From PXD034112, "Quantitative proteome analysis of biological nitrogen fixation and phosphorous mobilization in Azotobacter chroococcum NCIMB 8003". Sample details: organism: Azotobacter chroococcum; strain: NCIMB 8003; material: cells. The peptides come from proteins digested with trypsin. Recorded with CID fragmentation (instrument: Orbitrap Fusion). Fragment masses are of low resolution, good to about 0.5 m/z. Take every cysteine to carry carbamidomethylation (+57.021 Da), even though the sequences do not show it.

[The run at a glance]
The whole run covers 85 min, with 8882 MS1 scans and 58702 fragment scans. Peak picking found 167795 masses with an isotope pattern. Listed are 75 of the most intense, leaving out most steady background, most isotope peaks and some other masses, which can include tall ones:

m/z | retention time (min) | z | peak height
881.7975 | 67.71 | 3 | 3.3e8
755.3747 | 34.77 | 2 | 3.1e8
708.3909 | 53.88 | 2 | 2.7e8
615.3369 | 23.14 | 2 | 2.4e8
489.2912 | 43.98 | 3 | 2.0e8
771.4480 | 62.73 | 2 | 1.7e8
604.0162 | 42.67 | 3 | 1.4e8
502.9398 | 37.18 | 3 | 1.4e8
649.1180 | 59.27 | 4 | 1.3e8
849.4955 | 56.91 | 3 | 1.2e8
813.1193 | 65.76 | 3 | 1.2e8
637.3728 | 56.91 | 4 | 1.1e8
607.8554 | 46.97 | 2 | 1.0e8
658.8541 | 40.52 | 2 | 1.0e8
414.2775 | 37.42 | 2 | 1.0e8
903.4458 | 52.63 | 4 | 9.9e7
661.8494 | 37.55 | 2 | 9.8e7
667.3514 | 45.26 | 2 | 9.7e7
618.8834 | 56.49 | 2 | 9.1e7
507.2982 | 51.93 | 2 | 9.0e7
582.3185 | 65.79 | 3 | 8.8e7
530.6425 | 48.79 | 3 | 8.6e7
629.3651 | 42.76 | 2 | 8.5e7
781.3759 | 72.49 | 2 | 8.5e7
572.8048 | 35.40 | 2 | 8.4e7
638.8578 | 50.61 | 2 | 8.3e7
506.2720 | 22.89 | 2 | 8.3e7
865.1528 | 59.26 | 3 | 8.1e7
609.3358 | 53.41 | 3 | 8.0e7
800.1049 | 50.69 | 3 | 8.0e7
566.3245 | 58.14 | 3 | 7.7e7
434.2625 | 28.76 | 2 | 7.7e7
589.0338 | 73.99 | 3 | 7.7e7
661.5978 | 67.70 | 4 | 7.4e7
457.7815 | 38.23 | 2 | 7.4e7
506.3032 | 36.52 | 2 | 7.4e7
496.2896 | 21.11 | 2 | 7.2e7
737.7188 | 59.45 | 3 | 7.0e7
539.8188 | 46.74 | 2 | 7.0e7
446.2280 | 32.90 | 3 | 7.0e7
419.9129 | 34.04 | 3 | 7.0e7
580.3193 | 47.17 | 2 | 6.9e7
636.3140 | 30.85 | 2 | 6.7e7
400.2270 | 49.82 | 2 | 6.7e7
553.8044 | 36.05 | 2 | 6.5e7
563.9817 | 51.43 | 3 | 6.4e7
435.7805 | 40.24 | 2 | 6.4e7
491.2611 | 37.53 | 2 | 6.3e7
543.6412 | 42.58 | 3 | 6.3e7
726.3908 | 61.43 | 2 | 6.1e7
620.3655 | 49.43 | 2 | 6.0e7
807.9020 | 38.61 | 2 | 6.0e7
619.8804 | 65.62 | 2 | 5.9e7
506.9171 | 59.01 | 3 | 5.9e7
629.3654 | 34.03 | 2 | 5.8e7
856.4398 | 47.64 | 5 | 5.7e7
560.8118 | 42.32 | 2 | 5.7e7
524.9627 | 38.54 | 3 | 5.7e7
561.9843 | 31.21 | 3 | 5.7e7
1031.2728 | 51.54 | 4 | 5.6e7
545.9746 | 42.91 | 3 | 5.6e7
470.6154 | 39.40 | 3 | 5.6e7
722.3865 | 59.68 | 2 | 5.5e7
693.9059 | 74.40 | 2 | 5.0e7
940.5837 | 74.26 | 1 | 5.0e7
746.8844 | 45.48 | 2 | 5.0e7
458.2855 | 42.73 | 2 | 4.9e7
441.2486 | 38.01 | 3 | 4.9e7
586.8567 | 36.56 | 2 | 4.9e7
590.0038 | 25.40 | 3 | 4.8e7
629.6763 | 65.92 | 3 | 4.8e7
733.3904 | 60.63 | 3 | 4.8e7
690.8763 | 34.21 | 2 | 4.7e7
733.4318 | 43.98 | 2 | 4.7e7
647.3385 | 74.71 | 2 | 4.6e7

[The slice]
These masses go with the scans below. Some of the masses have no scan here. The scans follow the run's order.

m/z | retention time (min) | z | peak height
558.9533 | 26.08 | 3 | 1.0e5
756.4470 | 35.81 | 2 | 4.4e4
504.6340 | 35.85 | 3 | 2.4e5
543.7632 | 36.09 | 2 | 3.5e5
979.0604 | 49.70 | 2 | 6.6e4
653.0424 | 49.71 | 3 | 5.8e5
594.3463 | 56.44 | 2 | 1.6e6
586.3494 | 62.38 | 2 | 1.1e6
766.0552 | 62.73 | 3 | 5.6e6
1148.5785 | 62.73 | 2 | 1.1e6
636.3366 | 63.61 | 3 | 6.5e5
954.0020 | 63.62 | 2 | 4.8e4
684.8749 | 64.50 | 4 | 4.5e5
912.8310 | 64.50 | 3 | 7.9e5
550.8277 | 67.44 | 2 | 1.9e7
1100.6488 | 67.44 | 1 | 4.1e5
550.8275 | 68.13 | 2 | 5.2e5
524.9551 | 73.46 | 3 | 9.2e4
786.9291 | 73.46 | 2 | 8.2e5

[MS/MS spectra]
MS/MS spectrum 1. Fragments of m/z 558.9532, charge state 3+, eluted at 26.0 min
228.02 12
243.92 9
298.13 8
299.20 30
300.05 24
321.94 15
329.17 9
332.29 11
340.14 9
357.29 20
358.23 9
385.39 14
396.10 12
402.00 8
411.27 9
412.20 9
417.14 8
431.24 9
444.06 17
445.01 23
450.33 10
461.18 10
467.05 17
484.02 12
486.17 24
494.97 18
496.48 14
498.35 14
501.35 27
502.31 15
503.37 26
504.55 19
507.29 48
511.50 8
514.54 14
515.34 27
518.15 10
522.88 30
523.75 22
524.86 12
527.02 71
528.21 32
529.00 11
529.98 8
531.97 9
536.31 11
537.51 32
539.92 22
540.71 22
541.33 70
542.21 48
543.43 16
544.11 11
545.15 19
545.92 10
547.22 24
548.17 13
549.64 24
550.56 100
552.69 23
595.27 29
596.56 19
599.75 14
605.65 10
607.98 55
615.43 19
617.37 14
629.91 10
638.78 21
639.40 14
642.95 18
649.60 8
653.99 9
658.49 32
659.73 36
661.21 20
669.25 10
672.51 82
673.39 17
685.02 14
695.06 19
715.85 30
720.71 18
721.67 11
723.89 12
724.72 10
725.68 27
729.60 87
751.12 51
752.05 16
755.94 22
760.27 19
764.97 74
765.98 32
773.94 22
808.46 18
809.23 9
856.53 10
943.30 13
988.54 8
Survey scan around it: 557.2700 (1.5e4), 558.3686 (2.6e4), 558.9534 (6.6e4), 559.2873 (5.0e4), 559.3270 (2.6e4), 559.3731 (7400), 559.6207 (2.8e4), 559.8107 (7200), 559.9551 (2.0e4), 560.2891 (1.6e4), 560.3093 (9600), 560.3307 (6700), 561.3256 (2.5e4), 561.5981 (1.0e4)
Putative peptide: RAEERMAALGEENAK
P(correct): 99%
Peaks accounted for:
* 332.29 = y(3)
* 461.18 = y(4)
* 595.27 = y(11)++
* 659.73 = y(12)++
* 507.29 = y(14)+++
* 228.02 = b(2)
* 357.29 = b(3)
* 486.17 = b(4)
* 607.98 = b(11)++
* 672.51 = b(12)++
* 729.60 = b(13)++
* 764.97 = b(14)++
* 329.17 = a(3)
* 760.27 = y(7) or y(14)++

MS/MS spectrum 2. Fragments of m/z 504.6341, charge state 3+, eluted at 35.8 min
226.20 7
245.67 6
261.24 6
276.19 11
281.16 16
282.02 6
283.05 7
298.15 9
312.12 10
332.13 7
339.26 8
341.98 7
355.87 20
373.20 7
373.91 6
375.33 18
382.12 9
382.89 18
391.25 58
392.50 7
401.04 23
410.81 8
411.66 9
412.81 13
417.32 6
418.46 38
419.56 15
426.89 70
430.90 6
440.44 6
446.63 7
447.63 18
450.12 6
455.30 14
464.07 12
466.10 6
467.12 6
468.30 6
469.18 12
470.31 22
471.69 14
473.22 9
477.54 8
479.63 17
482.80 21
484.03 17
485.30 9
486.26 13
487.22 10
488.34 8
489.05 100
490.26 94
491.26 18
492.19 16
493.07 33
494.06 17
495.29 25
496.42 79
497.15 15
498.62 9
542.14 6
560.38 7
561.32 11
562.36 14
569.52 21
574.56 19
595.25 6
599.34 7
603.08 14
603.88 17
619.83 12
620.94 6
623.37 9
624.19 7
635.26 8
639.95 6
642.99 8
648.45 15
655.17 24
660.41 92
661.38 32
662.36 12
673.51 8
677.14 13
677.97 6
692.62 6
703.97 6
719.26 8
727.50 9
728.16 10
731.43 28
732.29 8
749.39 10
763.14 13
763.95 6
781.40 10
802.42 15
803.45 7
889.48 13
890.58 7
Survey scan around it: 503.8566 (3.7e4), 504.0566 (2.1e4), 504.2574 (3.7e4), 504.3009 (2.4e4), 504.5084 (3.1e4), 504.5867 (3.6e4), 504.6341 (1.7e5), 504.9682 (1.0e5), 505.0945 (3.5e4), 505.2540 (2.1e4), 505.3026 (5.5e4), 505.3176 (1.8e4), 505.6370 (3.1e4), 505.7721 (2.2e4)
Putative peptide: KRPQISAAGLDISR
P(correct): 99%
Peaks accounted for:
* 375.33 = y(3)
* 660.41 = y(6)
* 731.43 = y(7)
* 802.42 = y(8)
* 889.48 = y(9)
* 623.37 = b(5)
* 355.87 = b(6)++
* 781.40 = b(7)
* 391.25 = b(7)++
* 426.89 = b(8)++
* 455.30 = b(9)++
* 569.52 = b(11)++
* 661.38 = y(6) isotope
* 732.29 = y(7) isotope
* 803.45 = y(8) isotope
* 890.58 = y(9) isotope

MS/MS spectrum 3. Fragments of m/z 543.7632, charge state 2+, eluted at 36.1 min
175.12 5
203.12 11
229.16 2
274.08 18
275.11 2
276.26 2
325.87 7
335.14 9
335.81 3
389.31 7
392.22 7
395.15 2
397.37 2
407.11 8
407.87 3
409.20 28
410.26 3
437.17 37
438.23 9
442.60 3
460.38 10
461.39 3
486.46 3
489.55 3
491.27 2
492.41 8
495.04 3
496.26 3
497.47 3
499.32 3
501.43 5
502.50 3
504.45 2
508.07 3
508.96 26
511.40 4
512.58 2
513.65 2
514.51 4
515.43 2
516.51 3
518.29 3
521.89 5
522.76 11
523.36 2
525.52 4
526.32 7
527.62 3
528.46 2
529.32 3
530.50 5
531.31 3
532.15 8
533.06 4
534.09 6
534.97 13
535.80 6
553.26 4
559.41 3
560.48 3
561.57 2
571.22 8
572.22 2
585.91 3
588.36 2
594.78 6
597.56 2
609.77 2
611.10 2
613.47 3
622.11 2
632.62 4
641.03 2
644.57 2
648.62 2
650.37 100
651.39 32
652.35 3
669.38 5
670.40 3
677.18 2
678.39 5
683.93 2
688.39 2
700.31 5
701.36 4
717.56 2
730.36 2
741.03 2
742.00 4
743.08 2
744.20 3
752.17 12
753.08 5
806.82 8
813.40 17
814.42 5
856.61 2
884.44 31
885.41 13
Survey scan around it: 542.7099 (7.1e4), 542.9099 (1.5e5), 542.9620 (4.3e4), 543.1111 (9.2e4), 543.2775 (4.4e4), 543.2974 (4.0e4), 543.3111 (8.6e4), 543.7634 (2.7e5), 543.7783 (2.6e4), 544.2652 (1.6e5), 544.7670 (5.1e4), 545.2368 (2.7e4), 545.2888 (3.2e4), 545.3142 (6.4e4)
Putative peptide: AMAYPASGYR
P(correct): 99%
Peaks accounted for:
* 395.15 = y(3)
* 553.26 = y(5)
* 650.37 = y(6)
* 813.40 = y(7)
* 884.44 = y(8)
* 203.12 = b(2)
* 274.08 = b(3)
* 437.17 = b(4)
* 409.20 = a(4)
* 534.97 = precursor-H2O++
* 438.23 = b(4) isotope
* 651.39 = y(6) isotope
* 814.42 = y(7) isotope
* 885.41 = y(8) isotope

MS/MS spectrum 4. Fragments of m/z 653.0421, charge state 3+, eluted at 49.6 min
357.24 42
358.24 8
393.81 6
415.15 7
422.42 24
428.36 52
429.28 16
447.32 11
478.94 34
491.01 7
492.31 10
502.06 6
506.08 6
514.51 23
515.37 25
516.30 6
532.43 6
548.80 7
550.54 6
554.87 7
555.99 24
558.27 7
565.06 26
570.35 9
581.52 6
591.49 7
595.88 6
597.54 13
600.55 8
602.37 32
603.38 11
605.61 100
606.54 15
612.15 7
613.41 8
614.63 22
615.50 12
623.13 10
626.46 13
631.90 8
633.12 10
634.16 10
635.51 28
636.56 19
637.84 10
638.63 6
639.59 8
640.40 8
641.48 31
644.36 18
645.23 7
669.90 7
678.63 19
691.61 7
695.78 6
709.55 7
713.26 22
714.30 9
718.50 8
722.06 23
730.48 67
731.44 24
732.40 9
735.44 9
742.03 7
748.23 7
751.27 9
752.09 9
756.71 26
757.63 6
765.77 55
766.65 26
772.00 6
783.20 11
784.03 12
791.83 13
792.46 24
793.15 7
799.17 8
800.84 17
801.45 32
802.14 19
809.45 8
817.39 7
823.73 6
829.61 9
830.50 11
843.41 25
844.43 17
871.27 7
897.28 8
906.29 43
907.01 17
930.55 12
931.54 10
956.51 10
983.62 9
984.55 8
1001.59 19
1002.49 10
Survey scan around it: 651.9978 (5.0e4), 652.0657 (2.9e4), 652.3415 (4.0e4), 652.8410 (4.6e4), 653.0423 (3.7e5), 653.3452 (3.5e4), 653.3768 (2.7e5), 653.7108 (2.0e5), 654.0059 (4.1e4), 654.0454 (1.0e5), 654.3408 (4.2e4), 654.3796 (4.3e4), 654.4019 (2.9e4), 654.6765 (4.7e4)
Putative peptide: RPIYAGNAIATVQSSAPIK
P(correct): 99%
Peaks accounted for:
* 357.24 = y(3)
* 428.36 = y(4)
* 515.37 = y(5)
* 602.37 = y(6)
* 730.48 = y(7)
* 829.61 = y(8)
* 930.55 = y(9)
* 1001.59 = y(10)
* 843.41 = b(8)
* 422.42 = b(8)++
* 956.51 = b(9)
* 478.94 = b(9)++
* 514.51 = b(10)++
* 565.06 = b(11)++
* 614.63 = b(12)++
* 678.63 = b(13)++
* 722.06 = b(14)++
* 765.77 = b(15)++
* 906.29 = b(18)++
* 605.61 = b(12)-H2O++
* 358.24 = y(3) isotope
* 429.28 = y(4) isotope
* 516.30 = y(5) isotope
* 603.38 = y(6) isotope
* 731.44 = y(7) isotope
* 844.43 = b(8) isotope
* 1002.49 = y(10) isotope

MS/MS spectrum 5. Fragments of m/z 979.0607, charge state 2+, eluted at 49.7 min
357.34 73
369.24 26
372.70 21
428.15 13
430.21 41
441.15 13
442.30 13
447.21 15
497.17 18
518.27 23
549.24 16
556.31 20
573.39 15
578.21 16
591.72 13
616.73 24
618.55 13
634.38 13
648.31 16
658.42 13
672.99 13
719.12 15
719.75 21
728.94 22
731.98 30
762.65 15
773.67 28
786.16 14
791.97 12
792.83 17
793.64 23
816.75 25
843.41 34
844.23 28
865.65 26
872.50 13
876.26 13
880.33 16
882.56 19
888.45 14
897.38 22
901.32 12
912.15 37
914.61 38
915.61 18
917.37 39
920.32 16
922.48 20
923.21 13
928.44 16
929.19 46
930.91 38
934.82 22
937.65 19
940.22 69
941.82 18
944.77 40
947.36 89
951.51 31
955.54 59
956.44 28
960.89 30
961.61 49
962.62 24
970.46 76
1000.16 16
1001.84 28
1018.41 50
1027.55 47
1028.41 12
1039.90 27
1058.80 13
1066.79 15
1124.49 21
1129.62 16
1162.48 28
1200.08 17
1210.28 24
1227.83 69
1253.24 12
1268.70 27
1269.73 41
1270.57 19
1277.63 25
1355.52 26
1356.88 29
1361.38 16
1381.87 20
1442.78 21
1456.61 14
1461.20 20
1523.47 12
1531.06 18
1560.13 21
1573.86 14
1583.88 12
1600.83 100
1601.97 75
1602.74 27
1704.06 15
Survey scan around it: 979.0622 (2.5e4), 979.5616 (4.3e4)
Same neutral mass as scan 4, in a different charge state and at about the same time. Recurring here: that scan's b(8), y(3) and y(9).
Putative peptide: RPIYAGNAIATVQSSAPIK
P(correct): 99%
Peaks accounted for:
* 357.34 = y(3)
* 930.91 = y(9)
* 1356.88 = y(14)
* 1704.06 = y(17)
* 901.32 = y(18)++
* 658.42 = b(6)
* 843.41 = b(8)
* 1027.55 = b(10)
* 1227.83 = b(12)
* 1442.78 = b(14)
* 1600.83 = b(16)
* 1573.86 = y(16)-NH3
* 1583.88 = b(16)-NH3
* 573.39 = a(5)
* 970.46 = precursor-H2O++
* 1028.41 = b(10) isotope
* 1601.97 = b(16) isotope

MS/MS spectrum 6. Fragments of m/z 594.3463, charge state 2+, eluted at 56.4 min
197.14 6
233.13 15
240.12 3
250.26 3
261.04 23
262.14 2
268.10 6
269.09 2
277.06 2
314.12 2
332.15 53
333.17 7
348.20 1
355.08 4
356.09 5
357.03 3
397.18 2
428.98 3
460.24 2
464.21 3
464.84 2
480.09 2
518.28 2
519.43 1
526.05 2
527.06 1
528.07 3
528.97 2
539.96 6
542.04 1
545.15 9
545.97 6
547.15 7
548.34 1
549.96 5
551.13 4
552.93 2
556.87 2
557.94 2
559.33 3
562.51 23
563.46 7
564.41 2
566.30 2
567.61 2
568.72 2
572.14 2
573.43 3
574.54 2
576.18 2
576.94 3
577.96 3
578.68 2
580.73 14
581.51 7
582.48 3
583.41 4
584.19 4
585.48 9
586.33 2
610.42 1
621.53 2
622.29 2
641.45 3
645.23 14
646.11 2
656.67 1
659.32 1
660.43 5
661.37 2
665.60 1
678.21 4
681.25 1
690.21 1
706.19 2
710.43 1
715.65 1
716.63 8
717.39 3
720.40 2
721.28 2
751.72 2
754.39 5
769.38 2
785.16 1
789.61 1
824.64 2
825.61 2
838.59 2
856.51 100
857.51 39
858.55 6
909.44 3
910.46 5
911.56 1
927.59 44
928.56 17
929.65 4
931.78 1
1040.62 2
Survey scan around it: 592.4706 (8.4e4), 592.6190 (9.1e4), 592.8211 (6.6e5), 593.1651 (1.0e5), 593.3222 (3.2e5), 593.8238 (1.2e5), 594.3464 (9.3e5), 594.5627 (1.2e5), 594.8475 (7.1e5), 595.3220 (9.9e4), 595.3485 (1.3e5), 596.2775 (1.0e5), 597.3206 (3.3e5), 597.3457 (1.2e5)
Putative peptide: M[Oxidation]IAPVLSEIAK
P(correct): 98%
Peaks accounted for:
* 660.43 = y(6)
* 856.51 = y(8)
* 927.59 = y(9)
* 1040.62 = y(10)
* 261.04 = b(2)
* 332.15 = b(3)
* 641.45 = b(6)
* 909.44 = y(9)-H2O
* 910.46 = y(9)-NH3
* 233.13 = a(2)
* 585.48 = precursor-H2O++
* 661.37 = y(6) isotope
* 911.56 = y(9)-NH3 isotope
* 928.56 = y(9) isotope

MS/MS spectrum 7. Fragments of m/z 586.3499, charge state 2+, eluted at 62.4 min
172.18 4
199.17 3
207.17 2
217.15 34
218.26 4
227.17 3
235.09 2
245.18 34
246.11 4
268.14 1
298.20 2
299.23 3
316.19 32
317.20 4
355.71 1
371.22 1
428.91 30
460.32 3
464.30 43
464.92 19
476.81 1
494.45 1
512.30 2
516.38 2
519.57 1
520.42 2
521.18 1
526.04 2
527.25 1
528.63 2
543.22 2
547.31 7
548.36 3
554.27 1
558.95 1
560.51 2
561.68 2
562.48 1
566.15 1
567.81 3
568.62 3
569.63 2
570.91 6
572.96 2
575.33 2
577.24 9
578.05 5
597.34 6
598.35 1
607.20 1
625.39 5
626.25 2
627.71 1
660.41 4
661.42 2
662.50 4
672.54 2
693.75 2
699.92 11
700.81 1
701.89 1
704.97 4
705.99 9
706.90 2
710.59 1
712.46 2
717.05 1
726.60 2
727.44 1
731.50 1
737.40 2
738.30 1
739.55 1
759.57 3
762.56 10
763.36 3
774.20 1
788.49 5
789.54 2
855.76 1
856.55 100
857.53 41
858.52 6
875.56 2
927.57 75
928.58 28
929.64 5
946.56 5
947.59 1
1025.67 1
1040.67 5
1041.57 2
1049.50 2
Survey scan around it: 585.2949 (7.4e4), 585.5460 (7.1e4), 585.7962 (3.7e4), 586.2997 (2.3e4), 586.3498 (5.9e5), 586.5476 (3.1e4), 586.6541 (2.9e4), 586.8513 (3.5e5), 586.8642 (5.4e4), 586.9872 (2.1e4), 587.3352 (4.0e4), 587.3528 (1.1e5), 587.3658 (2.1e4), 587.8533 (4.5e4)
Relative to scan 6, the neutral mass is about 15.99 Da lighter. Shared peaks include that scan's y(6), y(8), y(9) and y(10). Moved by the same mass: that scan's b(2) to 245.18, b(3) to 316.19, b(6) to 625.39.
Putative peptide: MIAPVLSEIAK
P(correct): 99%
Peaks accounted for:
* 460.32 = y(4)
* 547.31 = y(5)
* 660.41 = y(6)
* 759.57 = y(7)
* 856.55 = y(8)
* 428.91 = y(8)++
* 927.57 = y(9)
* 464.30 = y(9)++
* 1040.67 = y(10)
* 245.18 = b(2)
* 316.19 = b(3)
* 625.39 = b(6)
* 227.17 = b(2)-H2O
* 217.15 = a(2)
* 577.24 = precursor-H2O++
* 548.36 = y(5) isotope
* 626.25 = b(6) isotope
* 661.42 = y(6) isotope
* 857.53 = y(8) isotope
* 928.58 = y(9) isotope
* 1041.57 = y(10) isotope

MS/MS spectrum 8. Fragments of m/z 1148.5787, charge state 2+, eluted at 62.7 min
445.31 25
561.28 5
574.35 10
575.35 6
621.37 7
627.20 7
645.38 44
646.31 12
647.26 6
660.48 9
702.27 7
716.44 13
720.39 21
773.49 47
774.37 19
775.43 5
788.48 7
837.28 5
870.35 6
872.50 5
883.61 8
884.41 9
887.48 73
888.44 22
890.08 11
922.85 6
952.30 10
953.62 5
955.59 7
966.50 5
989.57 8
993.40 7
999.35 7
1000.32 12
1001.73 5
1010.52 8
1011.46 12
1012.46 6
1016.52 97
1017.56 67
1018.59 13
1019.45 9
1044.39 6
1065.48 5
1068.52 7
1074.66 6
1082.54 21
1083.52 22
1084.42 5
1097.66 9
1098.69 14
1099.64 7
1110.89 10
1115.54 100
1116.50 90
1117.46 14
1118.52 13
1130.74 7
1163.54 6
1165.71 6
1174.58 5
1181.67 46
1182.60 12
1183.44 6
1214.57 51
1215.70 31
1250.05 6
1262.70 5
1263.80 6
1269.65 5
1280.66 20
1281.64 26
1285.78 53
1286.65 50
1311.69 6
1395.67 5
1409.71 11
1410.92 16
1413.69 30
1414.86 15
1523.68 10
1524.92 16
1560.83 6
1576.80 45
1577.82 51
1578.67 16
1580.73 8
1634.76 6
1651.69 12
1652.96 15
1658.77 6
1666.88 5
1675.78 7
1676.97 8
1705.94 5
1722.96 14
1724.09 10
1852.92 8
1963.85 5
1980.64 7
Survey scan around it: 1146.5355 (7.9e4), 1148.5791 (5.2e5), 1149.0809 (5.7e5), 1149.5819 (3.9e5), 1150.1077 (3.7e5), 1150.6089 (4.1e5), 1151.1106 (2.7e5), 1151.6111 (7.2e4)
Putative peptide: YIESQVYQAVVENGAAEQAAR
P(correct): 99%
Peaks accounted for:
* 445.31 = y(4)
* 574.35 = y(5)
* 645.38 = y(6)
* 716.44 = y(7)
* 773.49 = y(8)
* 887.48 = y(9)
* 1016.52 = y(10)
* 1115.54 = y(11)
* 1214.57 = y(12)
* 1285.78 = y(13)
* 1413.69 = y(14)
* 1576.80 = y(15)
* 1675.78 = y(16)
* 1010.52 = y(19)++
* 621.37 = b(5)
* 720.39 = b(6)
* 883.61 = b(7)
* 1011.46 = b(8)
* 1082.54 = b(9)
* 1181.67 = b(10)
* 1280.66 = b(11)
* 1409.71 = b(12)
* 1523.68 = b(13)
* 1580.73 = b(14)
* 1651.69 = b(15)
* 1722.96 = b(16)
* 870.35 = y(9)-NH3
* 1097.66 = y(11)-H2O
* 1395.67 = y(14)-H2O
* 1658.77 = y(16)-NH3
* 702.27 = b(6)-H2O
* 993.40 = b(8)-H2O
* 1065.48 = b(9)-NH3
* 1163.54 = b(10)-H2O
* 1262.70 = b(11)-H2O
* 1263.80 = b(11)-NH3
* 1634.76 = b(15)-NH3
* 1705.94 = b(16)-NH3
* 646.31 = y(6) isotope
* 774.37 = y(8) isotope
* 888.44 = y(9) isotope
* 1012.46 = b(8) isotope
* 1017.56 = y(10) isotope
* 1116.50 = y(11) isotope
* 1182.60 = b(10) isotope
* 1215.70 = y(12) isotope
* 1286.65 = y(13) isotope
* 1414.86 = y(14) isotope
* 1577.82 = y(15) isotope
* 1676.97 = y(16) isotope
* 1724.09 = b(16) isotope

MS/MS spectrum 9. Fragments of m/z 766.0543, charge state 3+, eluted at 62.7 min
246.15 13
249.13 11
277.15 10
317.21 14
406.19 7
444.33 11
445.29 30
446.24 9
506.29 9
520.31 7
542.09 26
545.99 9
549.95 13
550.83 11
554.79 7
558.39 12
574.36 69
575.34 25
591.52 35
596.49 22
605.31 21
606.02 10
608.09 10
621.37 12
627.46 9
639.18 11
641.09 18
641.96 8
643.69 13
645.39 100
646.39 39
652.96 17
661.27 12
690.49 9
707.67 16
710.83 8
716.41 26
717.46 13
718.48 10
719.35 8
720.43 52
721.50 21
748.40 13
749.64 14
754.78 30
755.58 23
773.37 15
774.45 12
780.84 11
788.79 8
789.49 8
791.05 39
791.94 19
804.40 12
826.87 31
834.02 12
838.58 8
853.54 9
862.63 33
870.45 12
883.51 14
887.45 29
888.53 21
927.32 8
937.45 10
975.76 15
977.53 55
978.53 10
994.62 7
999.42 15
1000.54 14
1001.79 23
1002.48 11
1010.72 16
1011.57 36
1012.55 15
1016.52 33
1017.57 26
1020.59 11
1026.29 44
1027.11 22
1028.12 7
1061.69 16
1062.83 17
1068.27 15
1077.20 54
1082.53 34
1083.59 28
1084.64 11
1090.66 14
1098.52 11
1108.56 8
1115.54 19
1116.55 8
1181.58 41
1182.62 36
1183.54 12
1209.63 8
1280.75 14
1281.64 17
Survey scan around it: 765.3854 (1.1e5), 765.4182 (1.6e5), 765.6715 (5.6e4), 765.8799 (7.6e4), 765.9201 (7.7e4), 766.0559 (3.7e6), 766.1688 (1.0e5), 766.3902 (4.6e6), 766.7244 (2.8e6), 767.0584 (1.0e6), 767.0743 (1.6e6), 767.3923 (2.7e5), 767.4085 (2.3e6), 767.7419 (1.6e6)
The same neutral mass as scan 8, at another charge and at about the same time. Recurring here: scan 8's y(5), y(6), y(7), y(8), y(9), y(10), y(11) and y(19)++.
Putative peptide: YIESQVYQAVVENGAAEQAAR
P(correct): 99%
Peaks accounted for:
* 246.15 = y(2)
* 317.21 = y(3)
* 445.29 = y(4)
* 574.36 = y(5)
* 645.39 = y(6)
* 716.41 = y(7)
* 773.37 = y(8)
* 887.45 = y(9)
* 1016.52 = y(10)
* 1115.54 = y(11)
* 558.39 = y(11)++
* 608.09 = y(12)++
* 707.67 = y(14)++
* 788.79 = y(15)++
* 838.58 = y(16)++
* 1010.72 = y(19)++
* 277.15 = b(2)
* 406.19 = b(3)
* 621.37 = b(5)
* 720.43 = b(6)
* 883.51 = b(7)
* 1011.57 = b(8)
* 1082.53 = b(9)
* 1181.58 = b(10)
* 591.52 = b(10)++
* 1280.75 = b(11)
* 641.09 = b(11)++
* 791.05 = b(14)++
* 826.87 = b(15)++
* 1026.29 = b(19)++
* 1061.69 = b(20)++
* 870.45 = y(9)-NH3
* 994.62 = b(8)-NH3
* 446.24 = y(4) isotope
* 575.34 = y(5) isotope
* 646.39 = y(6) isotope
* 717.46 = y(7) isotope
* 721.50 = b(6) isotope
* 888.53 = y(9) isotope
* 1012.55 = b(8) isotope
* 1017.57 = y(10) isotope
* 1083.59 = b(9) isotope
* 1116.55 = y(11) isotope
* 1182.62 = b(10) isotope

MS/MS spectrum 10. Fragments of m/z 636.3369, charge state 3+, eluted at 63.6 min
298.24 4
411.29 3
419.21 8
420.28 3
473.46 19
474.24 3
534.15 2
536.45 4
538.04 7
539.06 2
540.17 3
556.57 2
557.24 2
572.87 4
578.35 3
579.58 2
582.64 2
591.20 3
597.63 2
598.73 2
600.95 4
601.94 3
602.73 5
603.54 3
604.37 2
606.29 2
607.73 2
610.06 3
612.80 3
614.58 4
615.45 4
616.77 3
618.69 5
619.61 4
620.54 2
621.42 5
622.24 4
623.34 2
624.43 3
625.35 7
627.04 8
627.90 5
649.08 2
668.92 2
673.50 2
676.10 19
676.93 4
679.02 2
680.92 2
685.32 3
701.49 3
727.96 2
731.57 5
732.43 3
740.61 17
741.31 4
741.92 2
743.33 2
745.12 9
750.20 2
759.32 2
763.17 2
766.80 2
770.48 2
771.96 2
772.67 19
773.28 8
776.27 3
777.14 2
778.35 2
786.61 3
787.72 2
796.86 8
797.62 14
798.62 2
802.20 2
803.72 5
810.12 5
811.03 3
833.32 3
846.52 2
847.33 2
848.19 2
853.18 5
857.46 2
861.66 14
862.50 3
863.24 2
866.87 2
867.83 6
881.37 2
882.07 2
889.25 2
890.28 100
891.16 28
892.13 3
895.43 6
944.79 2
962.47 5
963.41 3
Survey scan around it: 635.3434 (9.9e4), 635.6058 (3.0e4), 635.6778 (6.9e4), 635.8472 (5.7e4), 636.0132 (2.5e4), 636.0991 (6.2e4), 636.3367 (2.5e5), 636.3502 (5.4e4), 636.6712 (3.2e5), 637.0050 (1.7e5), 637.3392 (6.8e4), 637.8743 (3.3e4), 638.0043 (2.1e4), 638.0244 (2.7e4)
Putative peptide: KGELEFEEAAIRDMIR
P(correct): 99%
Peaks accounted for:
* 419.21 = y(3)
* 473.46 = y(8)++
* 676.10 = y(11)++
* 740.61 = y(12)++
* 861.66 = y(14)++
* 890.28 = y(15)++
* 833.32 = b(7)
* 962.47 = b(8)
* 745.12 = b(13)++
* 420.28 = y(3) isotope
* 963.41 = b(8) isotope

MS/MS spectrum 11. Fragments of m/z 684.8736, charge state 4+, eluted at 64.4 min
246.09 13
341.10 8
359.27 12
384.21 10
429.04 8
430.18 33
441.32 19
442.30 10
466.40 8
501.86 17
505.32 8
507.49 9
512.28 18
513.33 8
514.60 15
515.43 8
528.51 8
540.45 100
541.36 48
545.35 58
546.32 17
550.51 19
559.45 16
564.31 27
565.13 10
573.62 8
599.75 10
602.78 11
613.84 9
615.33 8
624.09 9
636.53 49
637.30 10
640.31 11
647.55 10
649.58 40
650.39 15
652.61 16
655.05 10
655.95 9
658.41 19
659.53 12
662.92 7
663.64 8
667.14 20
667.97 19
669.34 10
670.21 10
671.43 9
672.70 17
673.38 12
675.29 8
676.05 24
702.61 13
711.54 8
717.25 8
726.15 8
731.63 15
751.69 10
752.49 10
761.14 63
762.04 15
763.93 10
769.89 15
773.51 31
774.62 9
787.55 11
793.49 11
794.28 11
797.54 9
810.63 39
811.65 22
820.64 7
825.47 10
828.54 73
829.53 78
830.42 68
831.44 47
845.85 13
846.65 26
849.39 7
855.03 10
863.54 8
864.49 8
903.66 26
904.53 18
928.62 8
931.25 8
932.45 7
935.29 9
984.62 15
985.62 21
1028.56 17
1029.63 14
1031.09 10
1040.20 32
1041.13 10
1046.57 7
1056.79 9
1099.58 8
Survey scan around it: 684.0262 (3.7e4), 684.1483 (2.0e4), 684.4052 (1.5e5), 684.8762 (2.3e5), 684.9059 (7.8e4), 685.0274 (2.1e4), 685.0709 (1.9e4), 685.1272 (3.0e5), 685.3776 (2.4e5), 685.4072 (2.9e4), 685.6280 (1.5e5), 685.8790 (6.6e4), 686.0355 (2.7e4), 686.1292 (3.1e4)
Putative peptide: TSKLEQLKQYTTVVADTGDLDAIAR
P(correct): 99%
Peaks accounted for:
* 246.09 = y(2)
* 359.27 = y(3)
* 545.35 = y(5)
* 773.51 = y(7)
* 466.40 = y(9)++
* 1046.57 = y(10)
* 928.62 = b(8)
* 711.54 = b(12)++
* 761.14 = b(13)++
* 810.63 = b(14)++
* 903.66 = b(16)++
* 636.53 = b(17)+++
* 1040.20 = b(19)++
* 1099.58 = y(11)-H2O
* 669.34 = b(6)-H2O
* 430.18 = y(4) or b(4)
* 559.45 = b(5) or y(11)++
* 658.41 = y(6) or y(13)++
* 546.32 = y(5) isotope
* 774.62 = y(7) isotope

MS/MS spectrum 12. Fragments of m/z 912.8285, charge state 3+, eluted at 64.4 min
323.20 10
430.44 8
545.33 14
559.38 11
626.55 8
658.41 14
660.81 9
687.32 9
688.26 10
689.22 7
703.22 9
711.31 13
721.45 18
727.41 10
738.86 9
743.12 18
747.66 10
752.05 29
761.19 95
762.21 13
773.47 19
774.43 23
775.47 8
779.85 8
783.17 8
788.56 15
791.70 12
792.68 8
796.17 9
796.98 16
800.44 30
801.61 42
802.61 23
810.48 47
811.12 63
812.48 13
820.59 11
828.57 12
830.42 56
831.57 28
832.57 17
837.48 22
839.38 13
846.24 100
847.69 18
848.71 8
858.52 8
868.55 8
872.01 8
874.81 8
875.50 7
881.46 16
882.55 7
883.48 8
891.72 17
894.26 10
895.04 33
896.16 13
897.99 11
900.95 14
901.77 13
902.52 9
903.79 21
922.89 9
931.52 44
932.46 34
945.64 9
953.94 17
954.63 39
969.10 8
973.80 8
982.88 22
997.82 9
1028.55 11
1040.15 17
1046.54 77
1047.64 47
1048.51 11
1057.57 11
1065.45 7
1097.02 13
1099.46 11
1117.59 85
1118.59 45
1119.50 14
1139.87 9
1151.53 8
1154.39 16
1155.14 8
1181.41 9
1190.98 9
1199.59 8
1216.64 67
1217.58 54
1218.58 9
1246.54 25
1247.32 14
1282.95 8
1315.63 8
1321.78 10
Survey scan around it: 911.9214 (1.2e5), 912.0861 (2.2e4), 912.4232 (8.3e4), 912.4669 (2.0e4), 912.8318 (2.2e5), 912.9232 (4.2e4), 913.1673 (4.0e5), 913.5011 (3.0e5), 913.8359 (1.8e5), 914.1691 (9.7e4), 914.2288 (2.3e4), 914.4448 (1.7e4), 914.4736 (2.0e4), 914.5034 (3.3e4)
Same neutral mass as scan 11, at another charge and at about the same time. Shared peaks include scan 11's b(13)++, b(14)++, b(16)++, b(19)++, y(5), y(7) and y(10).
Putative peptide: TSKLEQLKQYTTVVADTGDLDAIAR
P(correct): 99%
Peaks accounted for:
* 545.33 = y(5)
* 658.41 = y(6)
* 773.47 = y(7)
* 830.42 = y(8)
* 931.52 = y(9)
* 1046.54 = y(10)
* 1117.59 = y(11)
* 1216.64 = y(12)
* 1315.63 = y(13)
* 969.10 = y(18)++
* 687.32 = b(6)
* 800.44 = b(7)
* 761.19 = b(13)++
* 810.48 = b(14)++
* 846.24 = b(15)++
* 903.79 = b(16)++
* 953.94 = b(17)++
* 1040.15 = b(19)++
* 812.48 = y(8)-H2O
* 1199.59 = y(12)-NH3
* 752.05 = b(13)-H2O++
* 430.44 = y(4) or b(4)
* 559.38 = b(5) or y(11)++
* 801.61 = b(14)-H2O++ or y(22)-H2O+++
* 1154.39 = y(21)++ or b(21)++
* 831.57 = y(8) isotope
* 1047.64 = y(10) isotope
* 1118.59 = y(11) isotope
* 1217.58 = y(12) isotope

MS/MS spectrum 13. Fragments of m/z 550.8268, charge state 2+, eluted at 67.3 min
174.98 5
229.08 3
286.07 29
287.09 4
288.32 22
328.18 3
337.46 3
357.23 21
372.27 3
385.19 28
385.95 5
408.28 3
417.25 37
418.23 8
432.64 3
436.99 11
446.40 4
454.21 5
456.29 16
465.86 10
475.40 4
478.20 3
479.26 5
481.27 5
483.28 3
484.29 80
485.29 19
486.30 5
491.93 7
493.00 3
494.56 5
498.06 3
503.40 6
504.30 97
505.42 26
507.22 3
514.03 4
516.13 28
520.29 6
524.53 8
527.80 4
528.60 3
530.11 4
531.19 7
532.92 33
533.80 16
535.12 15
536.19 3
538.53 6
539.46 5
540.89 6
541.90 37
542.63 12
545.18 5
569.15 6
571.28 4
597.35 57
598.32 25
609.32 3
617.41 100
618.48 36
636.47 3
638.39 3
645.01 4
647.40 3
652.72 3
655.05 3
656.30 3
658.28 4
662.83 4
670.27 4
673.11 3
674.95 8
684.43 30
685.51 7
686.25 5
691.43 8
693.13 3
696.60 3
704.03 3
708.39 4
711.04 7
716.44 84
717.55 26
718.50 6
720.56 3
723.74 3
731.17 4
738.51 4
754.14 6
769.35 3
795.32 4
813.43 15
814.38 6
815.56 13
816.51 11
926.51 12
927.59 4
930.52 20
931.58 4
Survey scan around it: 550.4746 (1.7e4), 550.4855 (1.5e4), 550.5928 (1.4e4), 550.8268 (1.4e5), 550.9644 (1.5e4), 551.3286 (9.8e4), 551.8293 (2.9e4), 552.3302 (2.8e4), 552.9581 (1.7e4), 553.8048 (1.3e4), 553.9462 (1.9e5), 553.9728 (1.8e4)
Putative peptide: GIDVVLSELR
P(correct): 99%
Peaks accounted for:
* 288.32 = y(2)
* 417.25 = y(3)
* 504.30 = y(4)
* 617.41 = y(5)
* 716.44 = y(6)
* 815.56 = y(7)
* 930.52 = y(8)
* 465.86 = y(8)++
* 286.07 = b(3)
* 385.19 = b(4)
* 484.29 = b(5)
* 597.35 = b(6)
* 684.43 = b(7)
* 813.43 = b(8)
* 926.51 = b(9)
* 357.23 = a(4)
* 456.29 = a(5)
* 541.90 = precursor-H2O++
* 418.23 = y(3) isotope
* 485.29 = b(5) isotope
* 505.42 = y(4) isotope
* 598.32 = b(6) isotope
* 618.48 = y(5) isotope
* 685.51 = b(7) isotope
* 717.55 = y(6) isotope
* 814.38 = b(8) isotope
* 927.59 = b(9) isotope
* 931.58 = y(8) isotope

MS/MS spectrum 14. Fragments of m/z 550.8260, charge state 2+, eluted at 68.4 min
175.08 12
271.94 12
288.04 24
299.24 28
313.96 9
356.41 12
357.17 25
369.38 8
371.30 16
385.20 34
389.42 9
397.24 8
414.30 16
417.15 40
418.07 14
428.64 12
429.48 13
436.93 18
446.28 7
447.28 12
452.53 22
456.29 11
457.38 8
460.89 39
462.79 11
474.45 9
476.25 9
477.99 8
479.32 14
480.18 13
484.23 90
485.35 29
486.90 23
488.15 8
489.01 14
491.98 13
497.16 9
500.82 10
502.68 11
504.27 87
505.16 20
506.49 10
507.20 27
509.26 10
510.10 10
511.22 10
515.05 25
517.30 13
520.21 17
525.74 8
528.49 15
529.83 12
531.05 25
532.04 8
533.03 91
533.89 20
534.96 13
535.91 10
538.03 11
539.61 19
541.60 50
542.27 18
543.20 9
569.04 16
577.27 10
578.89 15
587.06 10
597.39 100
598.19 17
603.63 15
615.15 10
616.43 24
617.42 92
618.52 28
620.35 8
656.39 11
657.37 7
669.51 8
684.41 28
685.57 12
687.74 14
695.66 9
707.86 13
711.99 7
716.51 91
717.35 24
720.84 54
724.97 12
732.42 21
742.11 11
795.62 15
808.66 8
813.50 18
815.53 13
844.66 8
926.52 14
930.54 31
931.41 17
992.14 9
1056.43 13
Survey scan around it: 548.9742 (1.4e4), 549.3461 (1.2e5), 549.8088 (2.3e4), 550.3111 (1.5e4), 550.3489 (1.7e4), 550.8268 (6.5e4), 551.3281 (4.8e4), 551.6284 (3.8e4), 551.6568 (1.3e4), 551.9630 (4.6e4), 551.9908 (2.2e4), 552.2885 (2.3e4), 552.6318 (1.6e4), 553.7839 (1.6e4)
Same precursor as scan 13. Recurring here: that scan's b(8), b(9), y(3), y(4), y(5), y(6), y(7) and y(8).
Putative peptide: GIDVVLSELR
P(correct): 99%
Peaks accounted for:
* 175.08 = y(1)
* 417.15 = y(3)
* 504.27 = y(4)
* 617.42 = y(5)
* 716.51 = y(6)
* 815.53 = y(7)
* 930.54 = y(8)
* 385.20 = b(4)
* 484.23 = b(5)
* 597.39 = b(6)
* 684.41 = b(7)
* 813.50 = b(8)
* 926.52 = b(9)
* 357.17 = a(4)
* 541.60 = precursor-H2O++
* 418.07 = y(3) isotope
* 485.35 = b(5) isotope
* 505.16 = y(4) isotope
* 598.19 = b(6) isotope
* 618.52 = y(5) isotope
* 685.57 = b(7) isotope
* 717.35 = y(6) isotope
* 931.41 = y(8) isotope

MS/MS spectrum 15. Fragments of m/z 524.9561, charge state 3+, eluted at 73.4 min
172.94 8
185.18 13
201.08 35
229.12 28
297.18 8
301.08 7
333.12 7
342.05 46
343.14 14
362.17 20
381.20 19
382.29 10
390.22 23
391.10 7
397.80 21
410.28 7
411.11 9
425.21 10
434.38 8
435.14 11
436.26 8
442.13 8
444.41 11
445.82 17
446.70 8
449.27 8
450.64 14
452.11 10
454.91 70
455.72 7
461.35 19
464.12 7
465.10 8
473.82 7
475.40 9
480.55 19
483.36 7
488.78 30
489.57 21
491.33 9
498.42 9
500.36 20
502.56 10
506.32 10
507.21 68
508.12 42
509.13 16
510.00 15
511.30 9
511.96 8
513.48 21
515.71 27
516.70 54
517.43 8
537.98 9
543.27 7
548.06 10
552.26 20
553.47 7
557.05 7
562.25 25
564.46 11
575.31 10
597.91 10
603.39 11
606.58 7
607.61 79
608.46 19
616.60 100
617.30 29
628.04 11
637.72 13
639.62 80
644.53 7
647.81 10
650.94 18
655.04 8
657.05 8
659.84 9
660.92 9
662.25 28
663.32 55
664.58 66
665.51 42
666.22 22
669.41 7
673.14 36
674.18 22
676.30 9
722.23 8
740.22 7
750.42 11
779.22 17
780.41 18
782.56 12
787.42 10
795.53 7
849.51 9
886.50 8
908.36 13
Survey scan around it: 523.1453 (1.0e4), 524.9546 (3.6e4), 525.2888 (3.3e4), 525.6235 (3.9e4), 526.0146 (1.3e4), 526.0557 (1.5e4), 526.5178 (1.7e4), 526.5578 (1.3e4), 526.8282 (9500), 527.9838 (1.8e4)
Putative peptide: DLLPLIEGCTVNTK
P(correct): 99%
Peaks accounted for:
* 362.17 = y(3)
* 461.35 = y(4)
* 562.25 = y(5)
* 722.23 = y(6)
* 779.22 = y(7)
* 390.22 = y(7)++
* 908.36 = y(8)
* 454.91 = y(8)++
* 511.30 = y(9)++
* 616.60 = y(11)++
* 673.14 = y(12)++
* 229.12 = b(2)
* 342.05 = b(3)
* 552.26 = b(5)
* 397.80 = b(7)++
* 506.32 = b(9)++
* 557.05 = b(10)++
* 663.32 = b(12)++
* 201.08 = a(2)

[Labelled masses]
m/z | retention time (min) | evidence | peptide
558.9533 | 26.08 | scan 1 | RAEERMAALGEENAK
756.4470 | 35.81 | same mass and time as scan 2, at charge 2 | KRPQISAAGLDISR
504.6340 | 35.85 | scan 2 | KRPQISAAGLDISR
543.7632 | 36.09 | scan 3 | AMAYPASGYR
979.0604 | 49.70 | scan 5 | RPIYAGNAIATVQSSAPIK
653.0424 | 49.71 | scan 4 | RPIYAGNAIATVQSSAPIK
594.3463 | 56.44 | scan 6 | M[Oxidation]IAPVLSEIAK
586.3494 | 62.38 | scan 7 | MIAPVLSEIAK
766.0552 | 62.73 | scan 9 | YIESQVYQAVVENGAAEQAAR
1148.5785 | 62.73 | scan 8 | YIESQVYQAVVENGAAEQAAR
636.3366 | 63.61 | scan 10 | KGELEFEEAAIRDMIR
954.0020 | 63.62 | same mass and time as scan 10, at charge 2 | KGELEFEEAAIRDMIR
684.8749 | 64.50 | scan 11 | TSKLEQLKQYTTVVADTGDLDAIAR
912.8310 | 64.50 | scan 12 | TSKLEQLKQYTTVVADTGDLDAIAR
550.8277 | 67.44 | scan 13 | GIDVVLSELR
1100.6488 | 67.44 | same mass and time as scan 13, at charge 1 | GIDVVLSELR
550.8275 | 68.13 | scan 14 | GIDVVLSELR
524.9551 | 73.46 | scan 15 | DLLPLIEGCTVNTK
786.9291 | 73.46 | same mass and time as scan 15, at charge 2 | DLLPLIEGCTVNTK